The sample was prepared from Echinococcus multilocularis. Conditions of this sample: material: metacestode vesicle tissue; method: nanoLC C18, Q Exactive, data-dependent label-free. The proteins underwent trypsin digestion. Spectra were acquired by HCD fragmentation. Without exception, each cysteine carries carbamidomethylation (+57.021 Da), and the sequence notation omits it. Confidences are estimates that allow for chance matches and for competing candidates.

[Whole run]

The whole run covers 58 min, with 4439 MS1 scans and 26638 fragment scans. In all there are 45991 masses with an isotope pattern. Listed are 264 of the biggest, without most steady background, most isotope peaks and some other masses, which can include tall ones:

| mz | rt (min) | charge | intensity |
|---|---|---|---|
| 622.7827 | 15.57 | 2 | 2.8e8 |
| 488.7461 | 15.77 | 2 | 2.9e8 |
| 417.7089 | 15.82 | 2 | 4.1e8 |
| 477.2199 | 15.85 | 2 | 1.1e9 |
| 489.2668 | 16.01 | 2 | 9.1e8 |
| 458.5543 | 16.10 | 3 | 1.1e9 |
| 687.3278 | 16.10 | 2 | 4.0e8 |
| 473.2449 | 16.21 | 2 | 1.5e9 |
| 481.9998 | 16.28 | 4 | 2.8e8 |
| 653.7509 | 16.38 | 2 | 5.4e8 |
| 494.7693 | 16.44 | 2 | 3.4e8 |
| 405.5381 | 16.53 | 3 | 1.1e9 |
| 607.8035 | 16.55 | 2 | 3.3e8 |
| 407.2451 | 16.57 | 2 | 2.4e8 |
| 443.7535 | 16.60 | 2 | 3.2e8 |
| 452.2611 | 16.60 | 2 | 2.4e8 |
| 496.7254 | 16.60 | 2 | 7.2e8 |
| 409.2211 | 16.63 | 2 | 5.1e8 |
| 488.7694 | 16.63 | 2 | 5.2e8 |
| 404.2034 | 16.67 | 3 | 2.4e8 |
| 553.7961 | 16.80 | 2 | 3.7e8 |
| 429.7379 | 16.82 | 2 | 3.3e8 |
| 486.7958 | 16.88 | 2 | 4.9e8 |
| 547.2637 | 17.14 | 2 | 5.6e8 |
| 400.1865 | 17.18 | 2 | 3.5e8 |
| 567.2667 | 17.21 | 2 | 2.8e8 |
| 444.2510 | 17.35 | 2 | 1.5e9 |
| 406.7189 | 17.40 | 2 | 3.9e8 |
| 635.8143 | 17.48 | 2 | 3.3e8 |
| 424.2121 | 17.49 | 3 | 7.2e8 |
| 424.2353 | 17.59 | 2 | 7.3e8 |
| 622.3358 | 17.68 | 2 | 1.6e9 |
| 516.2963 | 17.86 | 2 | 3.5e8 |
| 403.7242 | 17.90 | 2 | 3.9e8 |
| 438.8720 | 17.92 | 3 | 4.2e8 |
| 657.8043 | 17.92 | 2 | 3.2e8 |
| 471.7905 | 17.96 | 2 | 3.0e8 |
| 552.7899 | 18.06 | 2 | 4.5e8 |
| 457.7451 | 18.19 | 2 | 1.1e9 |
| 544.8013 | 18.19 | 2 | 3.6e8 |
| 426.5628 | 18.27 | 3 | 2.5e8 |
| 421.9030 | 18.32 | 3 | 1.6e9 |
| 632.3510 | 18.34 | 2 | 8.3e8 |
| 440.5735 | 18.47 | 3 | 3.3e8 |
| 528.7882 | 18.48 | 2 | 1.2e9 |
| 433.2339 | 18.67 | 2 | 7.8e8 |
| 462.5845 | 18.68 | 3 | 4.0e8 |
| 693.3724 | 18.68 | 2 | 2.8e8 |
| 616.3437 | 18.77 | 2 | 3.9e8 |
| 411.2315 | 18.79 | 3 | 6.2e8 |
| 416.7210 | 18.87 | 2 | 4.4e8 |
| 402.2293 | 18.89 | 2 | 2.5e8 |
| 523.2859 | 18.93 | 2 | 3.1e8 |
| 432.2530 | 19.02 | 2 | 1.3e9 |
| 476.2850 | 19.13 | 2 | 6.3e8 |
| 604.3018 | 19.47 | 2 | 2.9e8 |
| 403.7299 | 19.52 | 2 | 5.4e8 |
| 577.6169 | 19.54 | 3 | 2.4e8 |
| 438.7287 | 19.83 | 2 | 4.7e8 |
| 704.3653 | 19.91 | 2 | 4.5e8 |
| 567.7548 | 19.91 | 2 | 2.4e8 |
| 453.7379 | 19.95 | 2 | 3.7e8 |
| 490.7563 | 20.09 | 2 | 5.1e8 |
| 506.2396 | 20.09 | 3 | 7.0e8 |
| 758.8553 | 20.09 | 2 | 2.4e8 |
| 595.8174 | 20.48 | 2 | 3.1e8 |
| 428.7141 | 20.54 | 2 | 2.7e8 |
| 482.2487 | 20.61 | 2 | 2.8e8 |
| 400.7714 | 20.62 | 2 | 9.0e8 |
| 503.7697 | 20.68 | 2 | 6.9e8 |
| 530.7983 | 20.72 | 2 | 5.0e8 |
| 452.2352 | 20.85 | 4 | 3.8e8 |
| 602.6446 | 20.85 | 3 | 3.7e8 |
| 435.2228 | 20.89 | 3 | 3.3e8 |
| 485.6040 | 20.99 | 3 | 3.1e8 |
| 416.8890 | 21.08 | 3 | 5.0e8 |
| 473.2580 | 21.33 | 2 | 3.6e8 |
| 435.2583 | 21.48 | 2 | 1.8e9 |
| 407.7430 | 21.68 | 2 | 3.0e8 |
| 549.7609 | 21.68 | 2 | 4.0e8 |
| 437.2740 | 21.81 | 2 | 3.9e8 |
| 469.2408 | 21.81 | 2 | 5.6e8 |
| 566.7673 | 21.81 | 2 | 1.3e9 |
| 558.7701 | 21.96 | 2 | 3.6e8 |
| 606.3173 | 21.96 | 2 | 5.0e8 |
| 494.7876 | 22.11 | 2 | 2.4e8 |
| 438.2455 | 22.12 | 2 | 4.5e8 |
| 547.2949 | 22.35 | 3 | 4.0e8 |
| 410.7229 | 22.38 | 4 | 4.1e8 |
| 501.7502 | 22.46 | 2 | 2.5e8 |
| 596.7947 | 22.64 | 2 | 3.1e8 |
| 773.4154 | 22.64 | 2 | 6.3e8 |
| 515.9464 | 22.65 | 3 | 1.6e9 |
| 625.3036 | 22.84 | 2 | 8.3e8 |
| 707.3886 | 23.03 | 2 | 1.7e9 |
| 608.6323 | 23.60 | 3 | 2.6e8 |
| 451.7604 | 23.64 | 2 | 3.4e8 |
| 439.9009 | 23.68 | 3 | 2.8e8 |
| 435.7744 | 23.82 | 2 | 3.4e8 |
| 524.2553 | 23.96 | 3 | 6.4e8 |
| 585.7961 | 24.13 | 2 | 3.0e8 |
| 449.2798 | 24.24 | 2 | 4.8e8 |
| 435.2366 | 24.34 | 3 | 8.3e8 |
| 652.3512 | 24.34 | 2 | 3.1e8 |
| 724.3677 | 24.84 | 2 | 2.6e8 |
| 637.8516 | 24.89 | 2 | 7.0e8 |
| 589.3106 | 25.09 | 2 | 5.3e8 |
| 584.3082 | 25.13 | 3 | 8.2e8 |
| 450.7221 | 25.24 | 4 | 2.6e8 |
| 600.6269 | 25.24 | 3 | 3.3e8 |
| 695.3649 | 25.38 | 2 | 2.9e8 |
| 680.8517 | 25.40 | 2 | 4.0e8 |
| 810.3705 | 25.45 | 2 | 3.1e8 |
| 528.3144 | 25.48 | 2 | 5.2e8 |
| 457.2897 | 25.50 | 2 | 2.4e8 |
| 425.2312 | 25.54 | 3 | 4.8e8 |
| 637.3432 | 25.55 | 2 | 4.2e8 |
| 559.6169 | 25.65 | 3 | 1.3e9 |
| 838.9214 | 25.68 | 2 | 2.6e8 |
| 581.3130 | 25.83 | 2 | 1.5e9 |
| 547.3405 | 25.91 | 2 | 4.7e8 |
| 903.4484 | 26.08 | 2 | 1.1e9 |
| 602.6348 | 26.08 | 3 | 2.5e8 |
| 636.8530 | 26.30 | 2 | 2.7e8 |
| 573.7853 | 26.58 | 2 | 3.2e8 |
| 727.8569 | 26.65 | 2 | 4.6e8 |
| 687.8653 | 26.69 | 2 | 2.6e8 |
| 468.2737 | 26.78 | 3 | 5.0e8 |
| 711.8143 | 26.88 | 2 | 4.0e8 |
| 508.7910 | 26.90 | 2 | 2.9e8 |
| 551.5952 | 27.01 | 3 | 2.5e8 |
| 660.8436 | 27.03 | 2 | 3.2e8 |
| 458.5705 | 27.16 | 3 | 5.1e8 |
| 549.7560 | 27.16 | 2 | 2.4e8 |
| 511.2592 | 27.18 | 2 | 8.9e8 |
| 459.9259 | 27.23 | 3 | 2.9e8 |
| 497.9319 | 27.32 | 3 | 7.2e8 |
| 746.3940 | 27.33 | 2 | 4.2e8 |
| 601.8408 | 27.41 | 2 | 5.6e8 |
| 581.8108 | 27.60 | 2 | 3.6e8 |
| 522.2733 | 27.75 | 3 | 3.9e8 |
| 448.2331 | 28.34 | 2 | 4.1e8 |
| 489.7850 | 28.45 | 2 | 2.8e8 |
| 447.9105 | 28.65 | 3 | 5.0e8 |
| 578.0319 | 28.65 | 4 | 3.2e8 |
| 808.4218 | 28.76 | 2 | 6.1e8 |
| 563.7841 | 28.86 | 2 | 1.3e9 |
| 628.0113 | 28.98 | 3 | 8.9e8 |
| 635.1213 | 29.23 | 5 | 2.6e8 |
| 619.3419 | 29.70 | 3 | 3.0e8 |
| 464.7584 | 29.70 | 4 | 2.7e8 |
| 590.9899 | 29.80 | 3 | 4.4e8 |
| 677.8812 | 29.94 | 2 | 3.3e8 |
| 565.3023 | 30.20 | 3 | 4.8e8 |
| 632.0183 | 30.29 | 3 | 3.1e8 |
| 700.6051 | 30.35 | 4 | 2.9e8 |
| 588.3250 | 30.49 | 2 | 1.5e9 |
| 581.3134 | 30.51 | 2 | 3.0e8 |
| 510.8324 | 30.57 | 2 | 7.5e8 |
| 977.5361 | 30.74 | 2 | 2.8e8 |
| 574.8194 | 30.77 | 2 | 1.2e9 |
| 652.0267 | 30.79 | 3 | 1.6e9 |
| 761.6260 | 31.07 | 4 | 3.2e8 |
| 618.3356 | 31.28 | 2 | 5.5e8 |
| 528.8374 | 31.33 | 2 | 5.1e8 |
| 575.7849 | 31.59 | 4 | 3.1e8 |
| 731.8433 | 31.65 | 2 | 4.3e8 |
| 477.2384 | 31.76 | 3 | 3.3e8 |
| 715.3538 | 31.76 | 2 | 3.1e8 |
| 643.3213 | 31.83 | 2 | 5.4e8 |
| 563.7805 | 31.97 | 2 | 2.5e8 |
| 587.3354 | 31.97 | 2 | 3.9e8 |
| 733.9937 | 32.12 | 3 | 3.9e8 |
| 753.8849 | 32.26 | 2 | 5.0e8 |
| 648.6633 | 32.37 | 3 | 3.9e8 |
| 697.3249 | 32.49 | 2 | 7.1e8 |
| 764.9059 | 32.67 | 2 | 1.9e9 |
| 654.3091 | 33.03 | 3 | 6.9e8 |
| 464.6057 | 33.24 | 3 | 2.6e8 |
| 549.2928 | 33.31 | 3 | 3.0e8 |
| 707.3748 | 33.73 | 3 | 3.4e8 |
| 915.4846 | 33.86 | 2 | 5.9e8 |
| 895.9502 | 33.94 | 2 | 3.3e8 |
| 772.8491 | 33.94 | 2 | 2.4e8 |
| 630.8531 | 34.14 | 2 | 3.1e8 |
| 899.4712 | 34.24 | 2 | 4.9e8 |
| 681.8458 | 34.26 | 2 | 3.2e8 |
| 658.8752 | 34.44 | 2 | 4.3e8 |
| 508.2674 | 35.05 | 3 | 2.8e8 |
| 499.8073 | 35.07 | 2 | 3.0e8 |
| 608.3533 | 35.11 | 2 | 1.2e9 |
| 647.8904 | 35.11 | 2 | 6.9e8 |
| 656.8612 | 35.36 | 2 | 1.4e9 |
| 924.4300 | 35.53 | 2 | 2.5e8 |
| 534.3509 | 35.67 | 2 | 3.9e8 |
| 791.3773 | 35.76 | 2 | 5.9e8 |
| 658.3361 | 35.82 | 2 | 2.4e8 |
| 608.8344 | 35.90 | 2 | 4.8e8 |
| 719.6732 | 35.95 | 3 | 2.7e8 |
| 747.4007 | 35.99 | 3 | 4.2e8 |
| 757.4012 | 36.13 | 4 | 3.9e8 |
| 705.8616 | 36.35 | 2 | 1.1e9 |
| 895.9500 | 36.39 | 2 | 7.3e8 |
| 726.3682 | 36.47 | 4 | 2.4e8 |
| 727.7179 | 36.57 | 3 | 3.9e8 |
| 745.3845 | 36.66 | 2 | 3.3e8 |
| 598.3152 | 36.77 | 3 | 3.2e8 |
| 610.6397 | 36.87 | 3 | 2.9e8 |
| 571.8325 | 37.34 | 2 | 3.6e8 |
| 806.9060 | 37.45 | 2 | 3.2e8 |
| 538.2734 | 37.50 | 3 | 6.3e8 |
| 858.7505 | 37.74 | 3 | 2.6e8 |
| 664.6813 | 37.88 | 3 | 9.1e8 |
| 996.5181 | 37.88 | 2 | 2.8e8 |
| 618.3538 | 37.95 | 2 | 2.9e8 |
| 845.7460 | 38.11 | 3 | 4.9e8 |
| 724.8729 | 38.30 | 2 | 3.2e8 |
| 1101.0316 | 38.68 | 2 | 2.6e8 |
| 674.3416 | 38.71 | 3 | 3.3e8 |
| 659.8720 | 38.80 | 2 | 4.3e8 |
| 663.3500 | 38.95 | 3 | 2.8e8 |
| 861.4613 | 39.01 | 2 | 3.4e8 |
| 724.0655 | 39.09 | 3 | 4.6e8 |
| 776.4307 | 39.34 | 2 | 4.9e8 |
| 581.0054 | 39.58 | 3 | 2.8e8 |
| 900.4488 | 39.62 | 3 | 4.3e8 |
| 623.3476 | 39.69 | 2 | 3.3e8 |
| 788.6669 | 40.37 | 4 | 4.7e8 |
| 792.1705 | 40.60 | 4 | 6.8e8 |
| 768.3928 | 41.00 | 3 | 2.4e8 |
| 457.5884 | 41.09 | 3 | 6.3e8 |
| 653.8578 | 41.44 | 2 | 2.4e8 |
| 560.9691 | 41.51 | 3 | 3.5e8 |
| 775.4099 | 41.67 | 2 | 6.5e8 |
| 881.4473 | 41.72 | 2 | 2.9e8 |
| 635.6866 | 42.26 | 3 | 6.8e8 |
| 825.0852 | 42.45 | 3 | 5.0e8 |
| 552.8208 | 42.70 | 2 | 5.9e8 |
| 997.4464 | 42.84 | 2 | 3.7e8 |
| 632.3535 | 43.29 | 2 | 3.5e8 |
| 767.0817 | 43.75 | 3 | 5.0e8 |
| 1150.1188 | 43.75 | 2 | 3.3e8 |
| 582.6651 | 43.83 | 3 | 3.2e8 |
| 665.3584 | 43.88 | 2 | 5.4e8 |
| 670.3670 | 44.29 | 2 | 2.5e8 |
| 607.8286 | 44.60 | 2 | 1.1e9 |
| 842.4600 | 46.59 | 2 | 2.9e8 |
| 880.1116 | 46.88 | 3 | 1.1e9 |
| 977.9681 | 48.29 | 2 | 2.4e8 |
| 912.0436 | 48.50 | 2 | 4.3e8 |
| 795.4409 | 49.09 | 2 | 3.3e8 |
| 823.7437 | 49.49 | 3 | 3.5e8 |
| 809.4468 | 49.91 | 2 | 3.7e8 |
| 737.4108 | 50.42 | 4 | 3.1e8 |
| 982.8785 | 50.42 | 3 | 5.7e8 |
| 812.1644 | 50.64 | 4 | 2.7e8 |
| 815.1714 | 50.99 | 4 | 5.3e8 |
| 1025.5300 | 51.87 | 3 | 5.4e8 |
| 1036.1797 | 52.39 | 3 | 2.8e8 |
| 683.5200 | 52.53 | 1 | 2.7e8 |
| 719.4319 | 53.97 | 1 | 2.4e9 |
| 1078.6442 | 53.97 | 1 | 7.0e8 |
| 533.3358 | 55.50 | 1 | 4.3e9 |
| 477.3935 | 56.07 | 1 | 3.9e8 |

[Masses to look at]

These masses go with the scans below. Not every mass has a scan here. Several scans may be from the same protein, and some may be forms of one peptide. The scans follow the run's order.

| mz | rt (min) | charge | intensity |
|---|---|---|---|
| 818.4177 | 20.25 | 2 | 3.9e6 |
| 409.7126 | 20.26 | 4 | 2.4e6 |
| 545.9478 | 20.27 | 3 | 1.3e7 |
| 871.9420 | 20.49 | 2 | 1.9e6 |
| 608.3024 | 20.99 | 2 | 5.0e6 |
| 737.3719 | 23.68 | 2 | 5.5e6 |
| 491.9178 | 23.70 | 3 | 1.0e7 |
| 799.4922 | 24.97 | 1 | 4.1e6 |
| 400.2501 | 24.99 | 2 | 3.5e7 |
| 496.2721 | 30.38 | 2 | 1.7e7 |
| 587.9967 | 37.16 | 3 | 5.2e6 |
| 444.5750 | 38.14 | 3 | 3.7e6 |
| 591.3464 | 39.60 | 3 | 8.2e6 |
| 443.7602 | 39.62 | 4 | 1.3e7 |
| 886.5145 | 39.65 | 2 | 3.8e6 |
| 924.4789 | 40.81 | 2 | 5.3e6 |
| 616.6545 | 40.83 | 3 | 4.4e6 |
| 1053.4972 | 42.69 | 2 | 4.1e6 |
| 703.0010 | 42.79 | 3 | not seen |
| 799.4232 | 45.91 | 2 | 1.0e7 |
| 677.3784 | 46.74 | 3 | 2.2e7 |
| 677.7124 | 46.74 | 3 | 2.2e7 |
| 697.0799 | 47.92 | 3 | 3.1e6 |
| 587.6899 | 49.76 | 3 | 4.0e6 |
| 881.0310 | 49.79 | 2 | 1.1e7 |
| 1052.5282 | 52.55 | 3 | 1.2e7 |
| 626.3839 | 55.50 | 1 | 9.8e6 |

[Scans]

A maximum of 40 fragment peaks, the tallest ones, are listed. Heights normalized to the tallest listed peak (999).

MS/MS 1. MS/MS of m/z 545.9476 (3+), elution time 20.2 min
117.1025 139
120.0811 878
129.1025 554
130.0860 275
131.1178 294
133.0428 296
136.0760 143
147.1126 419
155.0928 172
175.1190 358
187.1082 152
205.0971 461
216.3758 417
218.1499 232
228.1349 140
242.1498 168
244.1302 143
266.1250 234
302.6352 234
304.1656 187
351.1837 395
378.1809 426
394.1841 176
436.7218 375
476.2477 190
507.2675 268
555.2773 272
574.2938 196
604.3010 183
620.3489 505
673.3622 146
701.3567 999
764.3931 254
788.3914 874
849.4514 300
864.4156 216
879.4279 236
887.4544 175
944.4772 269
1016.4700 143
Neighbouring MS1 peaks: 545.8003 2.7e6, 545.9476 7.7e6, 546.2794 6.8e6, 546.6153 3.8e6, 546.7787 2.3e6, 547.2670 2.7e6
Peak labels:
129.1025 y1-H2O
130.0860 y1-NH3
133.0428 imm. C(cam)
147.1126 y1
218.1499 y2
266.1250 b2
378.1809 y3
394.1841 b3
436.7218 b7²⁺
507.2675 b4
620.3489 b5
764.3931 y7
879.4279 y8
Sequence: HQQLLHDATTICAK
Confidence in the match: 99%

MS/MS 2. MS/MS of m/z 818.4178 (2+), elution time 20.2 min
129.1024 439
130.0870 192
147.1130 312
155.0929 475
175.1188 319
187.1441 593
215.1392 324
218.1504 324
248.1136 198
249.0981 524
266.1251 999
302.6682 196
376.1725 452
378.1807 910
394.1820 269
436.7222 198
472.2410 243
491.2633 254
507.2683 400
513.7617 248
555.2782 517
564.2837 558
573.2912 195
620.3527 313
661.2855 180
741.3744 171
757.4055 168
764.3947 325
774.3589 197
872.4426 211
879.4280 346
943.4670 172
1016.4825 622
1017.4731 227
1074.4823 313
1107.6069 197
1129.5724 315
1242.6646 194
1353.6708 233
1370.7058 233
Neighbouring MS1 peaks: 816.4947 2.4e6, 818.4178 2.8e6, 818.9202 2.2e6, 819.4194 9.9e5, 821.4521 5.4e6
The same neutral mass as scan 1, at another charge and at about the same time. Shared peaks include that scan's b4, b5, b7²⁺, y1, y2, y3, y7 and y8.
Peak labels:
129.1024 y1-H2O
130.0870 y1-NH3
147.1130 y1
187.1441 internal-TI-CO
215.1392 internal-TI
218.1504 y2
248.1136 b2-H2O
249.0981 b2-NH3
266.1251 b2
376.1725 b3-H2O
378.1807 y3
394.1820 b3
436.7222 b7²⁺
472.2410 b8²⁺
491.2633 y4
507.2683 b4
513.7617 b9-H2O²⁺
564.2837 b10-H2O²⁺
573.2912 b10²⁺
620.3527 b5
741.3744 y13-NH3²⁺
757.4055 b6
764.3947 y7
872.4426 b7
879.4280 y8
943.4670 b8
1016.4825 y9
1129.5724 y10
1242.6646 y11
1353.6708 y12-NH3
1370.7058 y12
Sequence: HQQLLHDATTICAK
Confidence in the match: 99%

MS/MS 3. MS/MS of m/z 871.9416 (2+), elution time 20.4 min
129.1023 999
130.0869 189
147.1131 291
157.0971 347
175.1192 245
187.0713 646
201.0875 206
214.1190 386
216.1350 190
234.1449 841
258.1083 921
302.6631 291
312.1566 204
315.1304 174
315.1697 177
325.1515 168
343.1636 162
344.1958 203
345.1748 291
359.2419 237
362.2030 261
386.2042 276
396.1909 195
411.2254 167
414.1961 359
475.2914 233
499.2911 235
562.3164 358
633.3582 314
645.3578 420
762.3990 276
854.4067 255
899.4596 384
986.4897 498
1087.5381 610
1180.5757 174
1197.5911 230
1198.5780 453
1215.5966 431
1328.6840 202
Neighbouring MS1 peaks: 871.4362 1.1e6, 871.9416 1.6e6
Peak labels:
129.1023 a2
130.0869 y1-NH3
147.1131 y1
157.0971 b2
187.0713 internal-GE
201.0875 internal-EA
214.1190 b3
216.1350 y2-H2O
234.1449 y2
258.1083 internal-GEA
325.1515 b4-H2O
343.1636 b4
344.1958 y3-H2O
345.1748 y3-NH3
362.2030 y3
386.2042 a5
396.1909 b5-H2O
414.1961 b5
475.2914 y4
562.3164 y5
633.3582 y6
762.3990 y7
899.4596 y8
986.4897 y9
1087.5381 y10
1197.5911 y11-H2O
1198.5780 y11-NH3
1215.5966 y11
1328.6840 y12
Sequence: GVGEAIQTSHEASLQSK with an M+1 precursor
Confidence in the match: 99%

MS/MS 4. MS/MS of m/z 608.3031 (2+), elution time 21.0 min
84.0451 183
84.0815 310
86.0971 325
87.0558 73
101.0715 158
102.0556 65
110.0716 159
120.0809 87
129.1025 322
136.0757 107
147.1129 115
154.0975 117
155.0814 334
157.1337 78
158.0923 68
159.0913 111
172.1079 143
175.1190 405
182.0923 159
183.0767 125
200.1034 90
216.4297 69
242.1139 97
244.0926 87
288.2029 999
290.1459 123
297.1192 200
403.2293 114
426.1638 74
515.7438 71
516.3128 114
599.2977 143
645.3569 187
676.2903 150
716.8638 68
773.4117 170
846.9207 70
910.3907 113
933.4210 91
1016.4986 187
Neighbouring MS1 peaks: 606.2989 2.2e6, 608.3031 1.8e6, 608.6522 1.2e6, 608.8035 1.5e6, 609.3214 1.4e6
Peak labels:
84.0451 imm. E-H2O
86.0971 imm. L/I
87.0558 imm. N
101.0715 a1
102.0556 imm. E
158.0923 y1-NH3
172.1079 a2
175.1190 y1
182.0923 b2-H2O
183.0767 b2-NH3
200.1034 b2
244.0926 internal-NE
288.2029 y2
297.1192 b3-NH3
403.2293 y3
426.1638 b4-NH3
516.3128 y4
599.2977 parent-H2O²⁺
645.3569 y5
773.4117 y6
910.3907 b8-H2O
1016.4986 y8
Sequence: QANEQELDLR
Confidence in the match: 99%

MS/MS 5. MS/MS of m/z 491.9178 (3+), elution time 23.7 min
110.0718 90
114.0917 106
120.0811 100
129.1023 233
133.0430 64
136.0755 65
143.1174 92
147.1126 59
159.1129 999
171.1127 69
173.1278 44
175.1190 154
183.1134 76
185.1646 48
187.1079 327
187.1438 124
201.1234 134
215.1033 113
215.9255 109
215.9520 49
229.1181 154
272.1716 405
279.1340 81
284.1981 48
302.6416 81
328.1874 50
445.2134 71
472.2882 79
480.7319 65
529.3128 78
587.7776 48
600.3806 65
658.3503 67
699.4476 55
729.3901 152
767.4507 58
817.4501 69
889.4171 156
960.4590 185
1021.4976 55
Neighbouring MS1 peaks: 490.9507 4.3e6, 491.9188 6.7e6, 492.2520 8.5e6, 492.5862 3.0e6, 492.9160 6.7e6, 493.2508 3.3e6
Peak labels:
133.0430 imm. C(cam)
143.1174 internal-VA-CO
159.1129 a2
171.1127 internal-VA
175.1190 y1
187.1079 b2
201.1234 internal-LD-CO
215.1033 internal-DV
229.1181 internal-LD
272.1716 y2
328.1874 internal-VLD
445.2134 y7²⁺
480.7319 y8²⁺
529.3128 y4
587.7776 y10²⁺
658.3503 y5
729.3901 y6
889.4171 y7
960.4590 y8
Sequence: SVLDVACAEKEPR
Confidence in the match: 99%

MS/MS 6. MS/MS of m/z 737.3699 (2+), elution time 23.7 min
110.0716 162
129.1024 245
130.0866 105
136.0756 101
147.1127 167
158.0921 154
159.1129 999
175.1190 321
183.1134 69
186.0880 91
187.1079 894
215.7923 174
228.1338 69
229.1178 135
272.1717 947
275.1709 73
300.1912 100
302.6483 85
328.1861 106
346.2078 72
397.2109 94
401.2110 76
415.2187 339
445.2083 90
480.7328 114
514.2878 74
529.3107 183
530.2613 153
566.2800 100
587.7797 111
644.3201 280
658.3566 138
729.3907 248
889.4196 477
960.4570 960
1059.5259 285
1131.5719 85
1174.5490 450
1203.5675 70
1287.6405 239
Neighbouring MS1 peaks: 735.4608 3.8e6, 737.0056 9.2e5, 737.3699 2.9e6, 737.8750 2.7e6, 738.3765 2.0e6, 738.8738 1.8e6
The same neutral mass as scan 5, at another charge and at about the same time. Recurring here: scan 5's y4, y5, y6, y7, y7²⁺, y8, y8²⁺ and y10²⁺.
Peak labels:
158.0921 y1-NH3
159.1129 a2
175.1190 y1
187.1079 b2
229.1178 internal-LD
272.1717 y2
300.1912 b3
328.1861 internal-VLD
397.2109 b4-H2O
401.2110 y3
415.2187 b4
445.2083 y7²⁺
480.7328 y8²⁺
514.2878 b5
529.3107 y4
530.2613 y9²⁺
587.7797 y10²⁺
644.3201 y11²⁺
658.3566 y5
729.3907 y6
889.4196 y7
960.4570 y8
1059.5259 y9
1174.5490 y10
1287.6405 y11
Sequence: SVLDVACAEKEPR
Confidence in the match: 99%

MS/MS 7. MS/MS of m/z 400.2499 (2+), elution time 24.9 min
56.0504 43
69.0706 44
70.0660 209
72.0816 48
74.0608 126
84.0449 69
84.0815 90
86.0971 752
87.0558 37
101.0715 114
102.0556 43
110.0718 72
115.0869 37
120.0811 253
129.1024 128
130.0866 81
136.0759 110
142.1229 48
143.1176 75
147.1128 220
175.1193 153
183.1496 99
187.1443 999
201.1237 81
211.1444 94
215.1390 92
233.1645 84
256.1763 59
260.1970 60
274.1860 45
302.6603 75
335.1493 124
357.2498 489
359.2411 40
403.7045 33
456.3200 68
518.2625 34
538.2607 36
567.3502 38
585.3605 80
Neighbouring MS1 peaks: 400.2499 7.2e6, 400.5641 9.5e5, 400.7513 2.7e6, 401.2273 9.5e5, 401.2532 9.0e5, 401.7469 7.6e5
Peak labels:
70.0660 imm. P
72.0816 imm. V
74.0608 a1
84.0449 imm. E-H2O
84.0815 imm. K-NH3
86.0971 imm. L/I
102.0556 imm. E
129.1024 y1-H2O
130.0866 y1-NH3
147.1128 y1
183.1496 internal-PL-CO
187.1443 a2
211.1444 internal-PL
215.1390 b2
260.1970 y2
357.2498 y3
456.3200 y4
567.3502 y5-H2O
585.3605 y5
Sequence: TIEVPLK
Confidence in the match: 99%

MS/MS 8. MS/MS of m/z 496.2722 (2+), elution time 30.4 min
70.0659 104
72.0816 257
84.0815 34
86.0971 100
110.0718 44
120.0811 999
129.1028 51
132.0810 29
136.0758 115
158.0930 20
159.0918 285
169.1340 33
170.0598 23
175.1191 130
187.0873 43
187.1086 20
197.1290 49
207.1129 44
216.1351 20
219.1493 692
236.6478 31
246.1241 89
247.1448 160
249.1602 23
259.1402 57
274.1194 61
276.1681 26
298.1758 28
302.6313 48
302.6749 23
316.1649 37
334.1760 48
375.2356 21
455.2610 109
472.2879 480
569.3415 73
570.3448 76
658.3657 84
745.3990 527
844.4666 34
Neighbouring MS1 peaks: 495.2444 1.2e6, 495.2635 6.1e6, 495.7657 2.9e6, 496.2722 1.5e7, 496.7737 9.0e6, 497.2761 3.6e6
Peak labels:
70.0659 imm. P
72.0816 imm. V
120.0811 imm. F
158.0930 y1-NH3
159.0918 imm. W
169.1340 internal-PV-CO
175.1191 y1
187.1086 internal-VS
197.1290 internal-PV
219.1493 a2
236.6478 y4²⁺
246.1241 internal-SW-CO
247.1448 b2
259.1402 y2-NH3
274.1194 internal-SW
276.1681 y2
298.1758 internal-PVT
316.1649 b3-H2O
334.1760 b3
375.2356 y3
455.2610 y4-NH3
472.2879 y4
658.3657 y5
745.3990 y6
844.4666 y7
Sequence: FVSWPVTR
Confidence in the match: 99%

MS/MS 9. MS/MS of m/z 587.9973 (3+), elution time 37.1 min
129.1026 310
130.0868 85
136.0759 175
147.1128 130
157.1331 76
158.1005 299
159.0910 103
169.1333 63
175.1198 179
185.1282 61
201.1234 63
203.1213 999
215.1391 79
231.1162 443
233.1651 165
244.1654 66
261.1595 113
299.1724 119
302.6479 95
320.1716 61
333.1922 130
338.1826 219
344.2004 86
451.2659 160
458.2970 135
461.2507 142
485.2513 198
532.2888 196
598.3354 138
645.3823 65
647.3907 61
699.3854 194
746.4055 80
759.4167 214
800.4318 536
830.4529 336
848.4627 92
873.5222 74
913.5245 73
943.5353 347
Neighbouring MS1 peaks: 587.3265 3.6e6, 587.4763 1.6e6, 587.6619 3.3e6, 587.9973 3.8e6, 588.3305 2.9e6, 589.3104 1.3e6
Peak labels:
136.0759 imm. Y
175.1198 y1
201.1234 b2
320.1716 b3-H2O
338.1826 b3
451.2659 b4
485.2513 y3
598.3354 y4
647.3907 b6
699.3854 y5
800.4318 y6
830.4529 b8-H2O
848.4627 b8
943.5353 b9-H2O
Sequence: ISHLPVNSITTIYFR with an M+1 precursor
Confidence in the match: 99%

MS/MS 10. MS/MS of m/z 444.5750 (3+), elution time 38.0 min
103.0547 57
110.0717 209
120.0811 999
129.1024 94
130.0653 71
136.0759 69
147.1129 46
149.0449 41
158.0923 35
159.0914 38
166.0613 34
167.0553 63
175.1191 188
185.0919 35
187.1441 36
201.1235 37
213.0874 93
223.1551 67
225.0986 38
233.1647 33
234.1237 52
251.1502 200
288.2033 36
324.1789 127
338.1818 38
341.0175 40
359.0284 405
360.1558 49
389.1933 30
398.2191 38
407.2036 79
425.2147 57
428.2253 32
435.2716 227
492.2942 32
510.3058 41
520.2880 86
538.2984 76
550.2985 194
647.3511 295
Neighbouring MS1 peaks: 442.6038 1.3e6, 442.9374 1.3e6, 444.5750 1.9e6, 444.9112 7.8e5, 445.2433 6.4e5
Peak labels:
110.0717 imm. H
120.0811 imm. F
158.0923 y1-NH3
175.1191 y1
185.0919 internal-PD-CO
201.1235 internal-SL
213.0874 internal-PD
223.1551 a2
225.0986 internal-HS
251.1502 b2
288.2033 y2
324.1789 y5²⁺
338.1818 b3
360.1558 internal-FPD
407.2036 b4-H2O
425.2147 b4
435.2716 y3
510.3058 a5
520.2880 b5-H2O
538.2984 b5
550.2985 y4
647.3511 y5
Sequence: LHSSLFPDFLR
Confidence in the match: 99%

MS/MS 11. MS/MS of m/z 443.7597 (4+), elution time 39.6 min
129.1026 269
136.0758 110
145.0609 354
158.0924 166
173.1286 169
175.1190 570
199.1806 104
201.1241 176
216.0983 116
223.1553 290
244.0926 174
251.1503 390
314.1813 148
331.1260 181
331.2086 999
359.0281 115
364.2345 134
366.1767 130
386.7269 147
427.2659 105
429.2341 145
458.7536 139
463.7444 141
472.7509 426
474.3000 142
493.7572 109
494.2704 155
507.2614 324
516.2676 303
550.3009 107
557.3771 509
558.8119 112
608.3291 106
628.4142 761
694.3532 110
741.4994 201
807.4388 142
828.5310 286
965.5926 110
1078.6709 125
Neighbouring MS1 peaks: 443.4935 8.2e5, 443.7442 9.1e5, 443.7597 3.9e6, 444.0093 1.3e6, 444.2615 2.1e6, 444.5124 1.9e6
Peak labels:
145.0609 b2
158.0924 y1-NH3
173.1286 internal-SL-CO
175.1190 y1
201.1241 internal-SL
216.0983 b3
223.1553 internal-IH-CO
244.0926 internal-GAD
251.1503 internal-IH
314.1813 y3-NH3
331.1260 b4
331.2086 y3
364.2345 internal-IHI
366.1767 internal-DIH
427.2659 y4-NH3
463.7444 b9-H2O²⁺
472.7509 b9²⁺
507.2614 b10-H2O²⁺
516.2676 b10²⁺
557.3771 y5
608.3291 b12²⁺
628.4142 y6
694.3532 b7
741.4994 y7
807.4388 b8
828.5310 y8
965.5926 y9
1078.6709 y10
Sequence: SGADIHILHSLALLGVR
Confidence in the match: 99%

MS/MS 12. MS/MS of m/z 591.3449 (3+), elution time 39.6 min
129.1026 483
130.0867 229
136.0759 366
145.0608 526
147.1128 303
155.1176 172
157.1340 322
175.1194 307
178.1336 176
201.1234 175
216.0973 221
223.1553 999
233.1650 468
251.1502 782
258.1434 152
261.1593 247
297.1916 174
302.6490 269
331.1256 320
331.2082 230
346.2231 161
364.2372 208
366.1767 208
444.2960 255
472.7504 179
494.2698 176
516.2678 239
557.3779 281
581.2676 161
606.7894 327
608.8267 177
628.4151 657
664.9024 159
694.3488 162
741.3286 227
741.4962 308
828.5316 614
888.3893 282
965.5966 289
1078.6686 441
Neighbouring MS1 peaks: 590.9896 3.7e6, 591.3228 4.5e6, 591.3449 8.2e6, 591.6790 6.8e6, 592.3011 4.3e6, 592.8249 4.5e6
Same neutral mass as scan 11, at another charge and at about the same time. Recurring here: that scan's y1, y3, y5, y6, y7, y8, y9 and y10.
Peak labels:
145.0608 b2
175.1194 y1
201.1234 internal-SL
216.0973 b3
223.1553 internal-IH-CO
251.1502 internal-IH
331.1256 b4
331.2082 y3
364.2372 internal-IHI
366.1767 internal-DIH
444.2960 y4
472.7504 b9²⁺
516.2678 b10²⁺
557.3779 y5
581.2676 b6
628.4151 y6
664.9024 y12²⁺
694.3488 b7
741.4962 y7
828.5316 y8
965.5966 y9
1078.6686 y10
Sequence: SGADIHILHSLALLGVR
Confidence in the match: 99%

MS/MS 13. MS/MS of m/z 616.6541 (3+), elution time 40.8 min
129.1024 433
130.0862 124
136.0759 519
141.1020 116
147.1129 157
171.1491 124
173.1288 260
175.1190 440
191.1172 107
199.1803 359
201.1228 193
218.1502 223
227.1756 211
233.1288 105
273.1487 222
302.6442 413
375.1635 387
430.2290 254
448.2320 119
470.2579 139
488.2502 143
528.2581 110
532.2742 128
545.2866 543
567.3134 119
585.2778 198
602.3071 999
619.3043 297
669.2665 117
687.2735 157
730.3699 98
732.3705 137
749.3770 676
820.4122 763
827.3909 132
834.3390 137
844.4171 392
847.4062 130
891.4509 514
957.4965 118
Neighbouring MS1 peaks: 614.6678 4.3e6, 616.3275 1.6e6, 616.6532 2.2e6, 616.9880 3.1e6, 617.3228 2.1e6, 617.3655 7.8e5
Peak labels:
136.0759 imm. Y
175.1190 y1
199.1803 a2
227.1756 b2
273.1487 y4²⁺
375.1635 internal-NPY
448.2320 y3
470.2579 b4
488.2502 internal-PYNI
528.2581 y4-NH3
545.2866 y4
567.3134 b5
585.2778 y5-NH3
602.3071 y5
730.3699 b6
749.3770 y6
820.4122 y7
827.3909 b7-NH3
844.4171 b7
891.4509 y8
957.4965 b8
Sequence: ILENPYNIAAFGPCLR
Confidence in the match: 99%

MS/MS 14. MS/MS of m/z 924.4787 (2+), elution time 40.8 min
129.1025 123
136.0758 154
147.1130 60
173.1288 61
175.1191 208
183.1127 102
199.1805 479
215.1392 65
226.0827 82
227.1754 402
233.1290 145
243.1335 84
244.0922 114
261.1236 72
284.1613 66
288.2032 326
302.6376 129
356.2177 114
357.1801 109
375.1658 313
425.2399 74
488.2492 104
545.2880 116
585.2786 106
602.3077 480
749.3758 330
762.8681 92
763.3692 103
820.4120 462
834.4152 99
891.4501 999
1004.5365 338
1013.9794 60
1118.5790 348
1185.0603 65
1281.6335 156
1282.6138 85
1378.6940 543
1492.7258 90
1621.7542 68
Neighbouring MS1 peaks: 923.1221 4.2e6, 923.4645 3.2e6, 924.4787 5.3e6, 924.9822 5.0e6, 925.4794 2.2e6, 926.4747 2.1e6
The same neutral mass as scan 13, at another charge and at about the same time. Shared peaks include scan 13's b2, y1, y4, y5, y6, y7 and y8.
Peak labels:
136.0758 imm. Y
175.1191 y1
199.1805 a2
215.1392 internal-LE-CO
226.0827 internal-EN-H2O
227.1754 b2
233.1290 internal-PY-CO
243.1335 internal-LE
244.0922 internal-EN
261.1236 internal-PY
288.2032 y2
356.2177 b3
375.1658 internal-NPY
488.2492 internal-PYNI
545.2880 y4
585.2786 y5-NH3
602.3077 y5
749.3758 y6
820.4120 y7
891.4501 y8
1004.5365 y9
1118.5790 y10
1281.6335 y11
1378.6940 y12
1492.7258 y13
Sequence: ILENPYNIAAFGPCLR
Confidence in the match: 99%

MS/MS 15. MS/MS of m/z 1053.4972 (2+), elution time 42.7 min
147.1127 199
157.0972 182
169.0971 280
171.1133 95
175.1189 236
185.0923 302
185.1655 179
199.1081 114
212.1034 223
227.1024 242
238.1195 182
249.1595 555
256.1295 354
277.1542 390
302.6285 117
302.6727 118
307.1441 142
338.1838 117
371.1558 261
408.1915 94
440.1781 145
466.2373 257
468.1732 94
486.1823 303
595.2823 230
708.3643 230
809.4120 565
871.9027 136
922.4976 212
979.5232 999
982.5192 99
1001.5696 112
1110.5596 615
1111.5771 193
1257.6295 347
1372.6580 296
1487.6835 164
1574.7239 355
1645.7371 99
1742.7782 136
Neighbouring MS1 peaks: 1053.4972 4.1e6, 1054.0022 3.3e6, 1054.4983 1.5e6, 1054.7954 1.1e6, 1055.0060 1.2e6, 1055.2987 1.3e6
Peak labels:
157.0972 internal-SP-CO
169.0971 internal-PA
171.1133 internal-GL
175.1189 y1
185.0923 internal-SP
238.1195 internal-SPA-H2O
249.1595 a2
256.1295 internal-SPA
277.1542 b2
338.1838 y2
371.1558 internal-PASD
466.2373 y3
486.1823 internal-PASDD
595.2823 y4
708.3643 y5
809.4120 y6
871.9027 y15²⁺
922.4976 y7
979.5232 y8
1110.5596 y9
1257.6295 y10
1372.6580 y11
1487.6835 y12
1574.7239 y13
1645.7371 y14
1742.7782 y15
Sequence: YLSPASDDFMGLTLEQYR
Confidence in the match: 99%

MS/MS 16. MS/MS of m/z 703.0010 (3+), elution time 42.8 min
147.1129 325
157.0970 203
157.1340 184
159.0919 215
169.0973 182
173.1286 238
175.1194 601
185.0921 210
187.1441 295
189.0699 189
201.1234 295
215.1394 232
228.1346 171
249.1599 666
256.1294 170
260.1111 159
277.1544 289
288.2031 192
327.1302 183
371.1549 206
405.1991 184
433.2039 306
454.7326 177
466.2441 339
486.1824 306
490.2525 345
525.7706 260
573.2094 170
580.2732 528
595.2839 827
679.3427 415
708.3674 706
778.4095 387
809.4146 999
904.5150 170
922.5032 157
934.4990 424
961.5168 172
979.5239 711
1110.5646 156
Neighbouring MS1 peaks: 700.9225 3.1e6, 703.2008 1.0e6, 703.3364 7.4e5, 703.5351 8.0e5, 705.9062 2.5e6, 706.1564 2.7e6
Peak labels:
157.0970 internal-SP-CO
169.0973 internal-PA
173.1286 internal-LS-CO
175.1194 y1
185.0921 internal-SP
187.1441 internal-LT-CO
189.0699 internal-MG
201.1234 internal-LS
215.1394 internal-LT
249.1599 a2
256.1294 internal-SPA
277.1544 b2
371.1549 internal-PASD
466.2441 y3
486.1824 internal-PASDD
595.2839 y4
708.3674 y5
809.4146 y6
922.5032 y7
961.5168 y8-H2O
979.5239 y8
1110.5646 y9
Sequence: YLSPASDDFMGLTLEQYR with an M+1 precursor
Confidence in the match: 99%

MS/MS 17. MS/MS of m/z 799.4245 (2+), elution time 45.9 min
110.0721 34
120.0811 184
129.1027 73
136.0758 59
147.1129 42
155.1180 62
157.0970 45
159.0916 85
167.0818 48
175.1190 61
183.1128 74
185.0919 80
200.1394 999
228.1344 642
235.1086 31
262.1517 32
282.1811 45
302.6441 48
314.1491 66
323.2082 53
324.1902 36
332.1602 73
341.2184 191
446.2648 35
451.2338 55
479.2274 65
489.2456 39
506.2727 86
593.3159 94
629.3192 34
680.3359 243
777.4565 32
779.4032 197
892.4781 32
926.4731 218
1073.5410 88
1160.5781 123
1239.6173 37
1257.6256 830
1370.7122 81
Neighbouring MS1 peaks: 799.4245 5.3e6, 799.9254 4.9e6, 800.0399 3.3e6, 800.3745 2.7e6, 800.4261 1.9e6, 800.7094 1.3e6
Peak labels:
120.0811 imm. F
157.0970 internal-PS-CO
167.0818 internal-PS-H2O
175.1190 y1
185.0919 internal-PS
200.1394 a2
228.1344 b2
235.1086 internal-SF
262.1517 y2
314.1491 internal-PSF-H2O
323.2082 b3-H2O
324.1902 b3-NH3
332.1602 internal-PSF
341.2184 b3
479.2274 internal-PSFF
489.2456 y4-NH3
506.2727 y4
629.3192 y11²⁺
680.3359 y6
779.4032 y7
926.4731 y8
1073.5410 y9
1160.5781 y10
1239.6173 y11-H2O
1257.6256 y11
1370.7122 y12
Sequence: NILPSFFVSSPFSR
Confidence in the match: 99%

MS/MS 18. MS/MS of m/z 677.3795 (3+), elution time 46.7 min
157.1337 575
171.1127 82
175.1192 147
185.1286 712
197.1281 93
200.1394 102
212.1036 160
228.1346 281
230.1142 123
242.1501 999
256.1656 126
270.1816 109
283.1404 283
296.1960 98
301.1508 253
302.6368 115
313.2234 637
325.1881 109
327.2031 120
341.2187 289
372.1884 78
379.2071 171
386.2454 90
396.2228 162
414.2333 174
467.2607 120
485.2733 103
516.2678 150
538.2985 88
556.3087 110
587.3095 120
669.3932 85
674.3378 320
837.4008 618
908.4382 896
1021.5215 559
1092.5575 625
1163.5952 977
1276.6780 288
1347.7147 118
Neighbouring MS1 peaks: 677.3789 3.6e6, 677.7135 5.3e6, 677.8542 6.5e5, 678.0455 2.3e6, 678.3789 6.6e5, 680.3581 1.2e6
Peak labels:
157.1337 a2
171.1127 internal-LG
175.1192 y1
185.1286 b2
212.1036 internal-GAT-H2O
228.1346 internal-AGV
230.1142 internal-GAT
242.1501 b3
256.1656 internal-AIA
270.1816 internal-GVL
301.1508 internal-GATA
313.2234 a4
327.2031 internal-GVLG
341.2187 b4
379.2071 y3
516.2678 y4
587.3095 y5
674.3378 y6
837.4008 y7
908.4382 y8
1021.5215 y9
1092.5575 y10
1163.5952 y11
1276.6780 y12
1347.7147 y13
Sequence: LAGVLGATAIAALAYSAHGFR
Confidence in the match: 99%

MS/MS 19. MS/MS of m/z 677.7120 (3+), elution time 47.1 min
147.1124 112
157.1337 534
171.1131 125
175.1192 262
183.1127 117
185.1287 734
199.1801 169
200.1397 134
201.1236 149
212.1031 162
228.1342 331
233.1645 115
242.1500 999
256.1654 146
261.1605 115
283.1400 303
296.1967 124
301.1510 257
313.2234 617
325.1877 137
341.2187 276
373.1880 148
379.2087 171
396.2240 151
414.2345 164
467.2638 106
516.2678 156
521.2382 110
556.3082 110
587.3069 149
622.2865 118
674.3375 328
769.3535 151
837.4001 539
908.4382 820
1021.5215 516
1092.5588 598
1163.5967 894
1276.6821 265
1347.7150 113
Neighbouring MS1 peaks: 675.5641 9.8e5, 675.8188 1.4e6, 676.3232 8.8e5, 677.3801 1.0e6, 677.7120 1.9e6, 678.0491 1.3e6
Peak labels:
157.1337 a2
171.1131 internal-LG
175.1192 y1
185.1287 b2
228.1342 internal-AGV
242.1500 b3
256.1654 internal-AIA
301.1510 internal-GATA
313.2234 a4
341.2187 b4
379.2087 y3
516.2678 y4
587.3069 y5
674.3375 y6
837.4001 y7
908.4382 y8
1021.5215 y9
1092.5588 y10
1163.5967 y11
1276.6821 y12
1347.7150 y13
Sequence: LAGVLGATAIAALAYSAHGFR with an M+1 precursor
Confidence in the match: 99%

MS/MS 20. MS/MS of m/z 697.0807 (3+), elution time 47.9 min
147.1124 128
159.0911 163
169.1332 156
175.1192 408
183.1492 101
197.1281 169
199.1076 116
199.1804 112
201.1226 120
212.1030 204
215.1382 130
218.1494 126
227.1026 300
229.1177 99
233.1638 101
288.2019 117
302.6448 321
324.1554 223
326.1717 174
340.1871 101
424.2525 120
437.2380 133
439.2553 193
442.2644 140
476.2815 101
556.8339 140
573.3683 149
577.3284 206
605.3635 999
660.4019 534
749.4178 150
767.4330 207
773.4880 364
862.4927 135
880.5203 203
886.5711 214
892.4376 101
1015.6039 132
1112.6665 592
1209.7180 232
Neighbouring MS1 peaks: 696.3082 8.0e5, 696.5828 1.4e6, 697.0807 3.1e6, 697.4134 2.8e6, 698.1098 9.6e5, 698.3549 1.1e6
Peak labels:
169.1332 internal-PV-CO
175.1192 y1
197.1281 internal-PV
199.1076 internal-PE-CO
201.1226 internal-LS
215.1382 internal-TL
227.1026 internal-PE
229.1177 internal-VE
288.2019 y2
324.1554 internal-PPE
326.1717 internal-PVE
340.1871 internal-ELP
424.2525 b4-H2O
437.2380 internal-ELPP
439.2553 internal-LPVE
442.2644 b4
556.8339 y10²⁺
573.3683 y5
605.3635 y11²⁺
660.4019 y6
749.4178 b7-H2O
767.4330 b7
773.4880 y7
862.4927 b8-H2O
880.5203 b8
886.5711 y8
1015.6039 y9
1112.6665 y10
1209.7180 y11
Sequence: EAKLPVELPPELLSATLLR
Confidence in the match: 99%

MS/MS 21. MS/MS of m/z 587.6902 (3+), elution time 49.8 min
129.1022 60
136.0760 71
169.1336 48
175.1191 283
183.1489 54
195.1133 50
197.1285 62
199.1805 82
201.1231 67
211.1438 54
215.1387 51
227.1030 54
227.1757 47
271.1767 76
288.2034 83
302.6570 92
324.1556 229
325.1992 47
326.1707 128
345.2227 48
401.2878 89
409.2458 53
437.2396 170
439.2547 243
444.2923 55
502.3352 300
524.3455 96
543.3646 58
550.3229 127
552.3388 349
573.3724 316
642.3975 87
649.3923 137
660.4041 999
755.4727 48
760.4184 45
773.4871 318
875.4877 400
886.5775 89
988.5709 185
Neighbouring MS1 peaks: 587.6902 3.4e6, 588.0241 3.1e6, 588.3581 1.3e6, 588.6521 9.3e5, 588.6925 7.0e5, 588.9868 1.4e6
Compared with scan 20, this peptide measures about 328.17 Da lighter. Shared peaks include that scan's y1, y2, y5, y6, y7 and y8. Shifted by that mass: scan 20's b7 to 439.2547 (b4 here), b8 to 552.3388 (b5 here).
Peak labels:
169.1336 internal-PV-CO
175.1191 y1
183.1489 a2
195.1133 internal-PP
197.1285 internal-PV
199.1805 internal-LL-CO
201.1231 internal-LS
211.1438 b2
215.1387 internal-TL
227.1030 internal-PE
227.1757 internal-LL
271.1767 y2-NH3
288.2034 y2
324.1556 internal-PPE
326.1707 internal-PVE
401.2878 y3
437.2396 internal-ELPP
439.2547 b4
502.3352 y4
524.3455 a5
550.3229 internal-PPELL
552.3388 b5
573.3724 y5
642.3975 y6-H2O
649.3923 b6
660.4041 y6
755.4727 y7-H2O
773.4871 y7
875.4877 b8
886.5775 y8
988.5709 b9
Sequence: LPVELPPELLSATLLR
Confidence in the match: 99%

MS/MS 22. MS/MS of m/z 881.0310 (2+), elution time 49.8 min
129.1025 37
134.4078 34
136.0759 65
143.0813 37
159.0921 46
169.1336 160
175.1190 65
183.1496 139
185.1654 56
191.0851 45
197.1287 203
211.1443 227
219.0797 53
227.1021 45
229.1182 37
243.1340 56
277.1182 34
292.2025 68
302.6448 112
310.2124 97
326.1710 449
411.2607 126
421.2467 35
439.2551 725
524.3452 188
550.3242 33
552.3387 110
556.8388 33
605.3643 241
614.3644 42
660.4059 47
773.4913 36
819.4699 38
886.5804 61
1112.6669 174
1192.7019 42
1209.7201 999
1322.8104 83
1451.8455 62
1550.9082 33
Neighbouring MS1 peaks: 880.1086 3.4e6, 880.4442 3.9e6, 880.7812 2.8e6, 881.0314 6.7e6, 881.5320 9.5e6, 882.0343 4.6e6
The same neutral mass as scan 21, at another charge and at about the same time. The peaks in common include that scan's b2, b4, b5, y1, y6, y7 and y8.
Peak labels:
169.1336 internal-PV-CO
175.1190 y1
183.1496 a2
197.1287 internal-PV
211.1443 b2
227.1021 internal-PE
229.1182 internal-VE
243.1340 internal-EL
292.2025 b3-H2O
310.2124 b3
326.1710 internal-PVE
411.2607 a4
421.2467 b4-H2O
439.2551 b4
524.3452 a5
550.3242 internal-PPELL
552.3387 b5
556.8388 y10²⁺
605.3643 y11²⁺
660.4059 y6
773.4913 y7
886.5804 y8
1112.6669 y10
1192.7019 y11-NH3
1209.7201 y11
1322.8104 y12
1451.8455 y13
1550.9082 y14
Sequence: LPVELPPELLSATLLR
Confidence in the match: 99%

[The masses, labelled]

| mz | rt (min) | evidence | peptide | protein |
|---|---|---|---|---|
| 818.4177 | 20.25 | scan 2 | HQQLLHDATTICAK | A kinase anchor protein 10 mitochondrial (A0A068YBP4) |
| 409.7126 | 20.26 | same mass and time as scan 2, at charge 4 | HQQLLHDATTICAK | A kinase anchor protein 10 mitochondrial (A0A068YBP4) |
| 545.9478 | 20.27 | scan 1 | HQQLLHDATTICAK | A kinase anchor protein 10 mitochondrial (A0A068YBP4) |
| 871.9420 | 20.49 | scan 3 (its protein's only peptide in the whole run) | GVGEAIQTSHEASLQSK with an M+1 precursor | Uncharacterized protein (A0A068YCA1) (rests on one peptide) |
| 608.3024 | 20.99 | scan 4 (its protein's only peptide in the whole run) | QANEQELDLR | Uncharacterized protein (A0A068YCA1) (rests on one peptide) |
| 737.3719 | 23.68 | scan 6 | SVLDVACAEKEPR | A kinase anchor protein 10 mitochondrial (A0A068YBP4) |
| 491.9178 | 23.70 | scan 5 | SVLDVACAEKEPR | A kinase anchor protein 10 mitochondrial (A0A068YBP4) |
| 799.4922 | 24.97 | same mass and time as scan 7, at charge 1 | TIEVPLK | Transmembrane protein 256 (A0A087W0M4) |
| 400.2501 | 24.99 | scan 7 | TIEVPLK | Transmembrane protein 256 (A0A087W0M4) |
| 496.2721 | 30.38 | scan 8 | FVSWPVTR | Transmembrane protein 256 (A0A087W0M4) |
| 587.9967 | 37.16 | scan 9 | ISHLPVNSITTIYFR with an M+1 precursor | A kinase anchor protein 10 mitochondrial (A0A068YBP4) |
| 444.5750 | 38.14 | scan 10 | LHSSLFPDFLR | A kinase anchor protein 10 mitochondrial (A0A068YBP4) |
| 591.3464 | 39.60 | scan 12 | SGADIHILHSLALLGVR | Transmembrane protein 256 (A0A087W0M4) |
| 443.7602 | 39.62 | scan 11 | SGADIHILHSLALLGVR | Transmembrane protein 256 (A0A087W0M4) |
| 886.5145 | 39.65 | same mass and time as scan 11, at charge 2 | SGADIHILHSLALLGVR | Transmembrane protein 256 (A0A087W0M4) |
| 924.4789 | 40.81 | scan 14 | ILENPYNIAAFGPCLR | A kinase anchor protein 10 mitochondrial (A0A068YBP4) |
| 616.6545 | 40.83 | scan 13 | ILENPYNIAAFGPCLR | A kinase anchor protein 10 mitochondrial (A0A068YBP4) |
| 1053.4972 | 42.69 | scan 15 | YLSPASDDFMGLTLEQYR | A kinase anchor protein 10 mitochondrial (A0A068YBP4) |
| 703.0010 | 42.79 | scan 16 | YLSPASDDFMGLTLEQYR with an M+1 precursor | A kinase anchor protein 10 mitochondrial (A0A068YBP4) |
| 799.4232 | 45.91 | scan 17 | NILPSFFVSSPFSR | A kinase anchor protein 10 mitochondrial (A0A068YBP4) |
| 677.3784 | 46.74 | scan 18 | LAGVLGATAIAALAYSAHGFR | Transmembrane protein 256 (A0A087W0M4) |
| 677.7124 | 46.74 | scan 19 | LAGVLGATAIAALAYSAHGFR with an M+1 precursor | Transmembrane protein 256 (A0A087W0M4) |
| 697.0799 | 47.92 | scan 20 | EAKLPVELPPELLSATLLR | A kinase anchor protein 10 mitochondrial (A0A068YBP4) |
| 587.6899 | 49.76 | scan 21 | LPVELPPELLSATLLR | A kinase anchor protein 10 mitochondrial (A0A068YBP4) |
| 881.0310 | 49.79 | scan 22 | LPVELPPELLSATLLR | A kinase anchor protein 10 mitochondrial (A0A068YBP4) |
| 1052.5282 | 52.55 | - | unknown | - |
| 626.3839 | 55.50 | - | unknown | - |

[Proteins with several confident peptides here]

- Scans 1, 2, 5, 6, 9, 10, 13, 14, 15, 16, 17, 20, 21 and 22: 9 peptides of A kinase anchor protein 10 mitochondrial (EmuJ_000727850, A0A068YBP4). These scans cover residues 79-93, 98-132, 138-148, 223-267 and 285-298 of its 308 residues.
- Scans 3 and 4: 2 peptides of Uncharacterized protein (EmuJ_000990200, A0A068YCA1). These scans cover residues 262-271 and 694-710 of its 742 residues.
- Scans 7, 8, 11, 12, 18 and 19: 4 peptides of Transmembrane protein 256 (EmuJ_000188800, A0A087W0M4). These scans cover residues 10-17, 22-28, 37-57 and 71-87 of its 141 residues.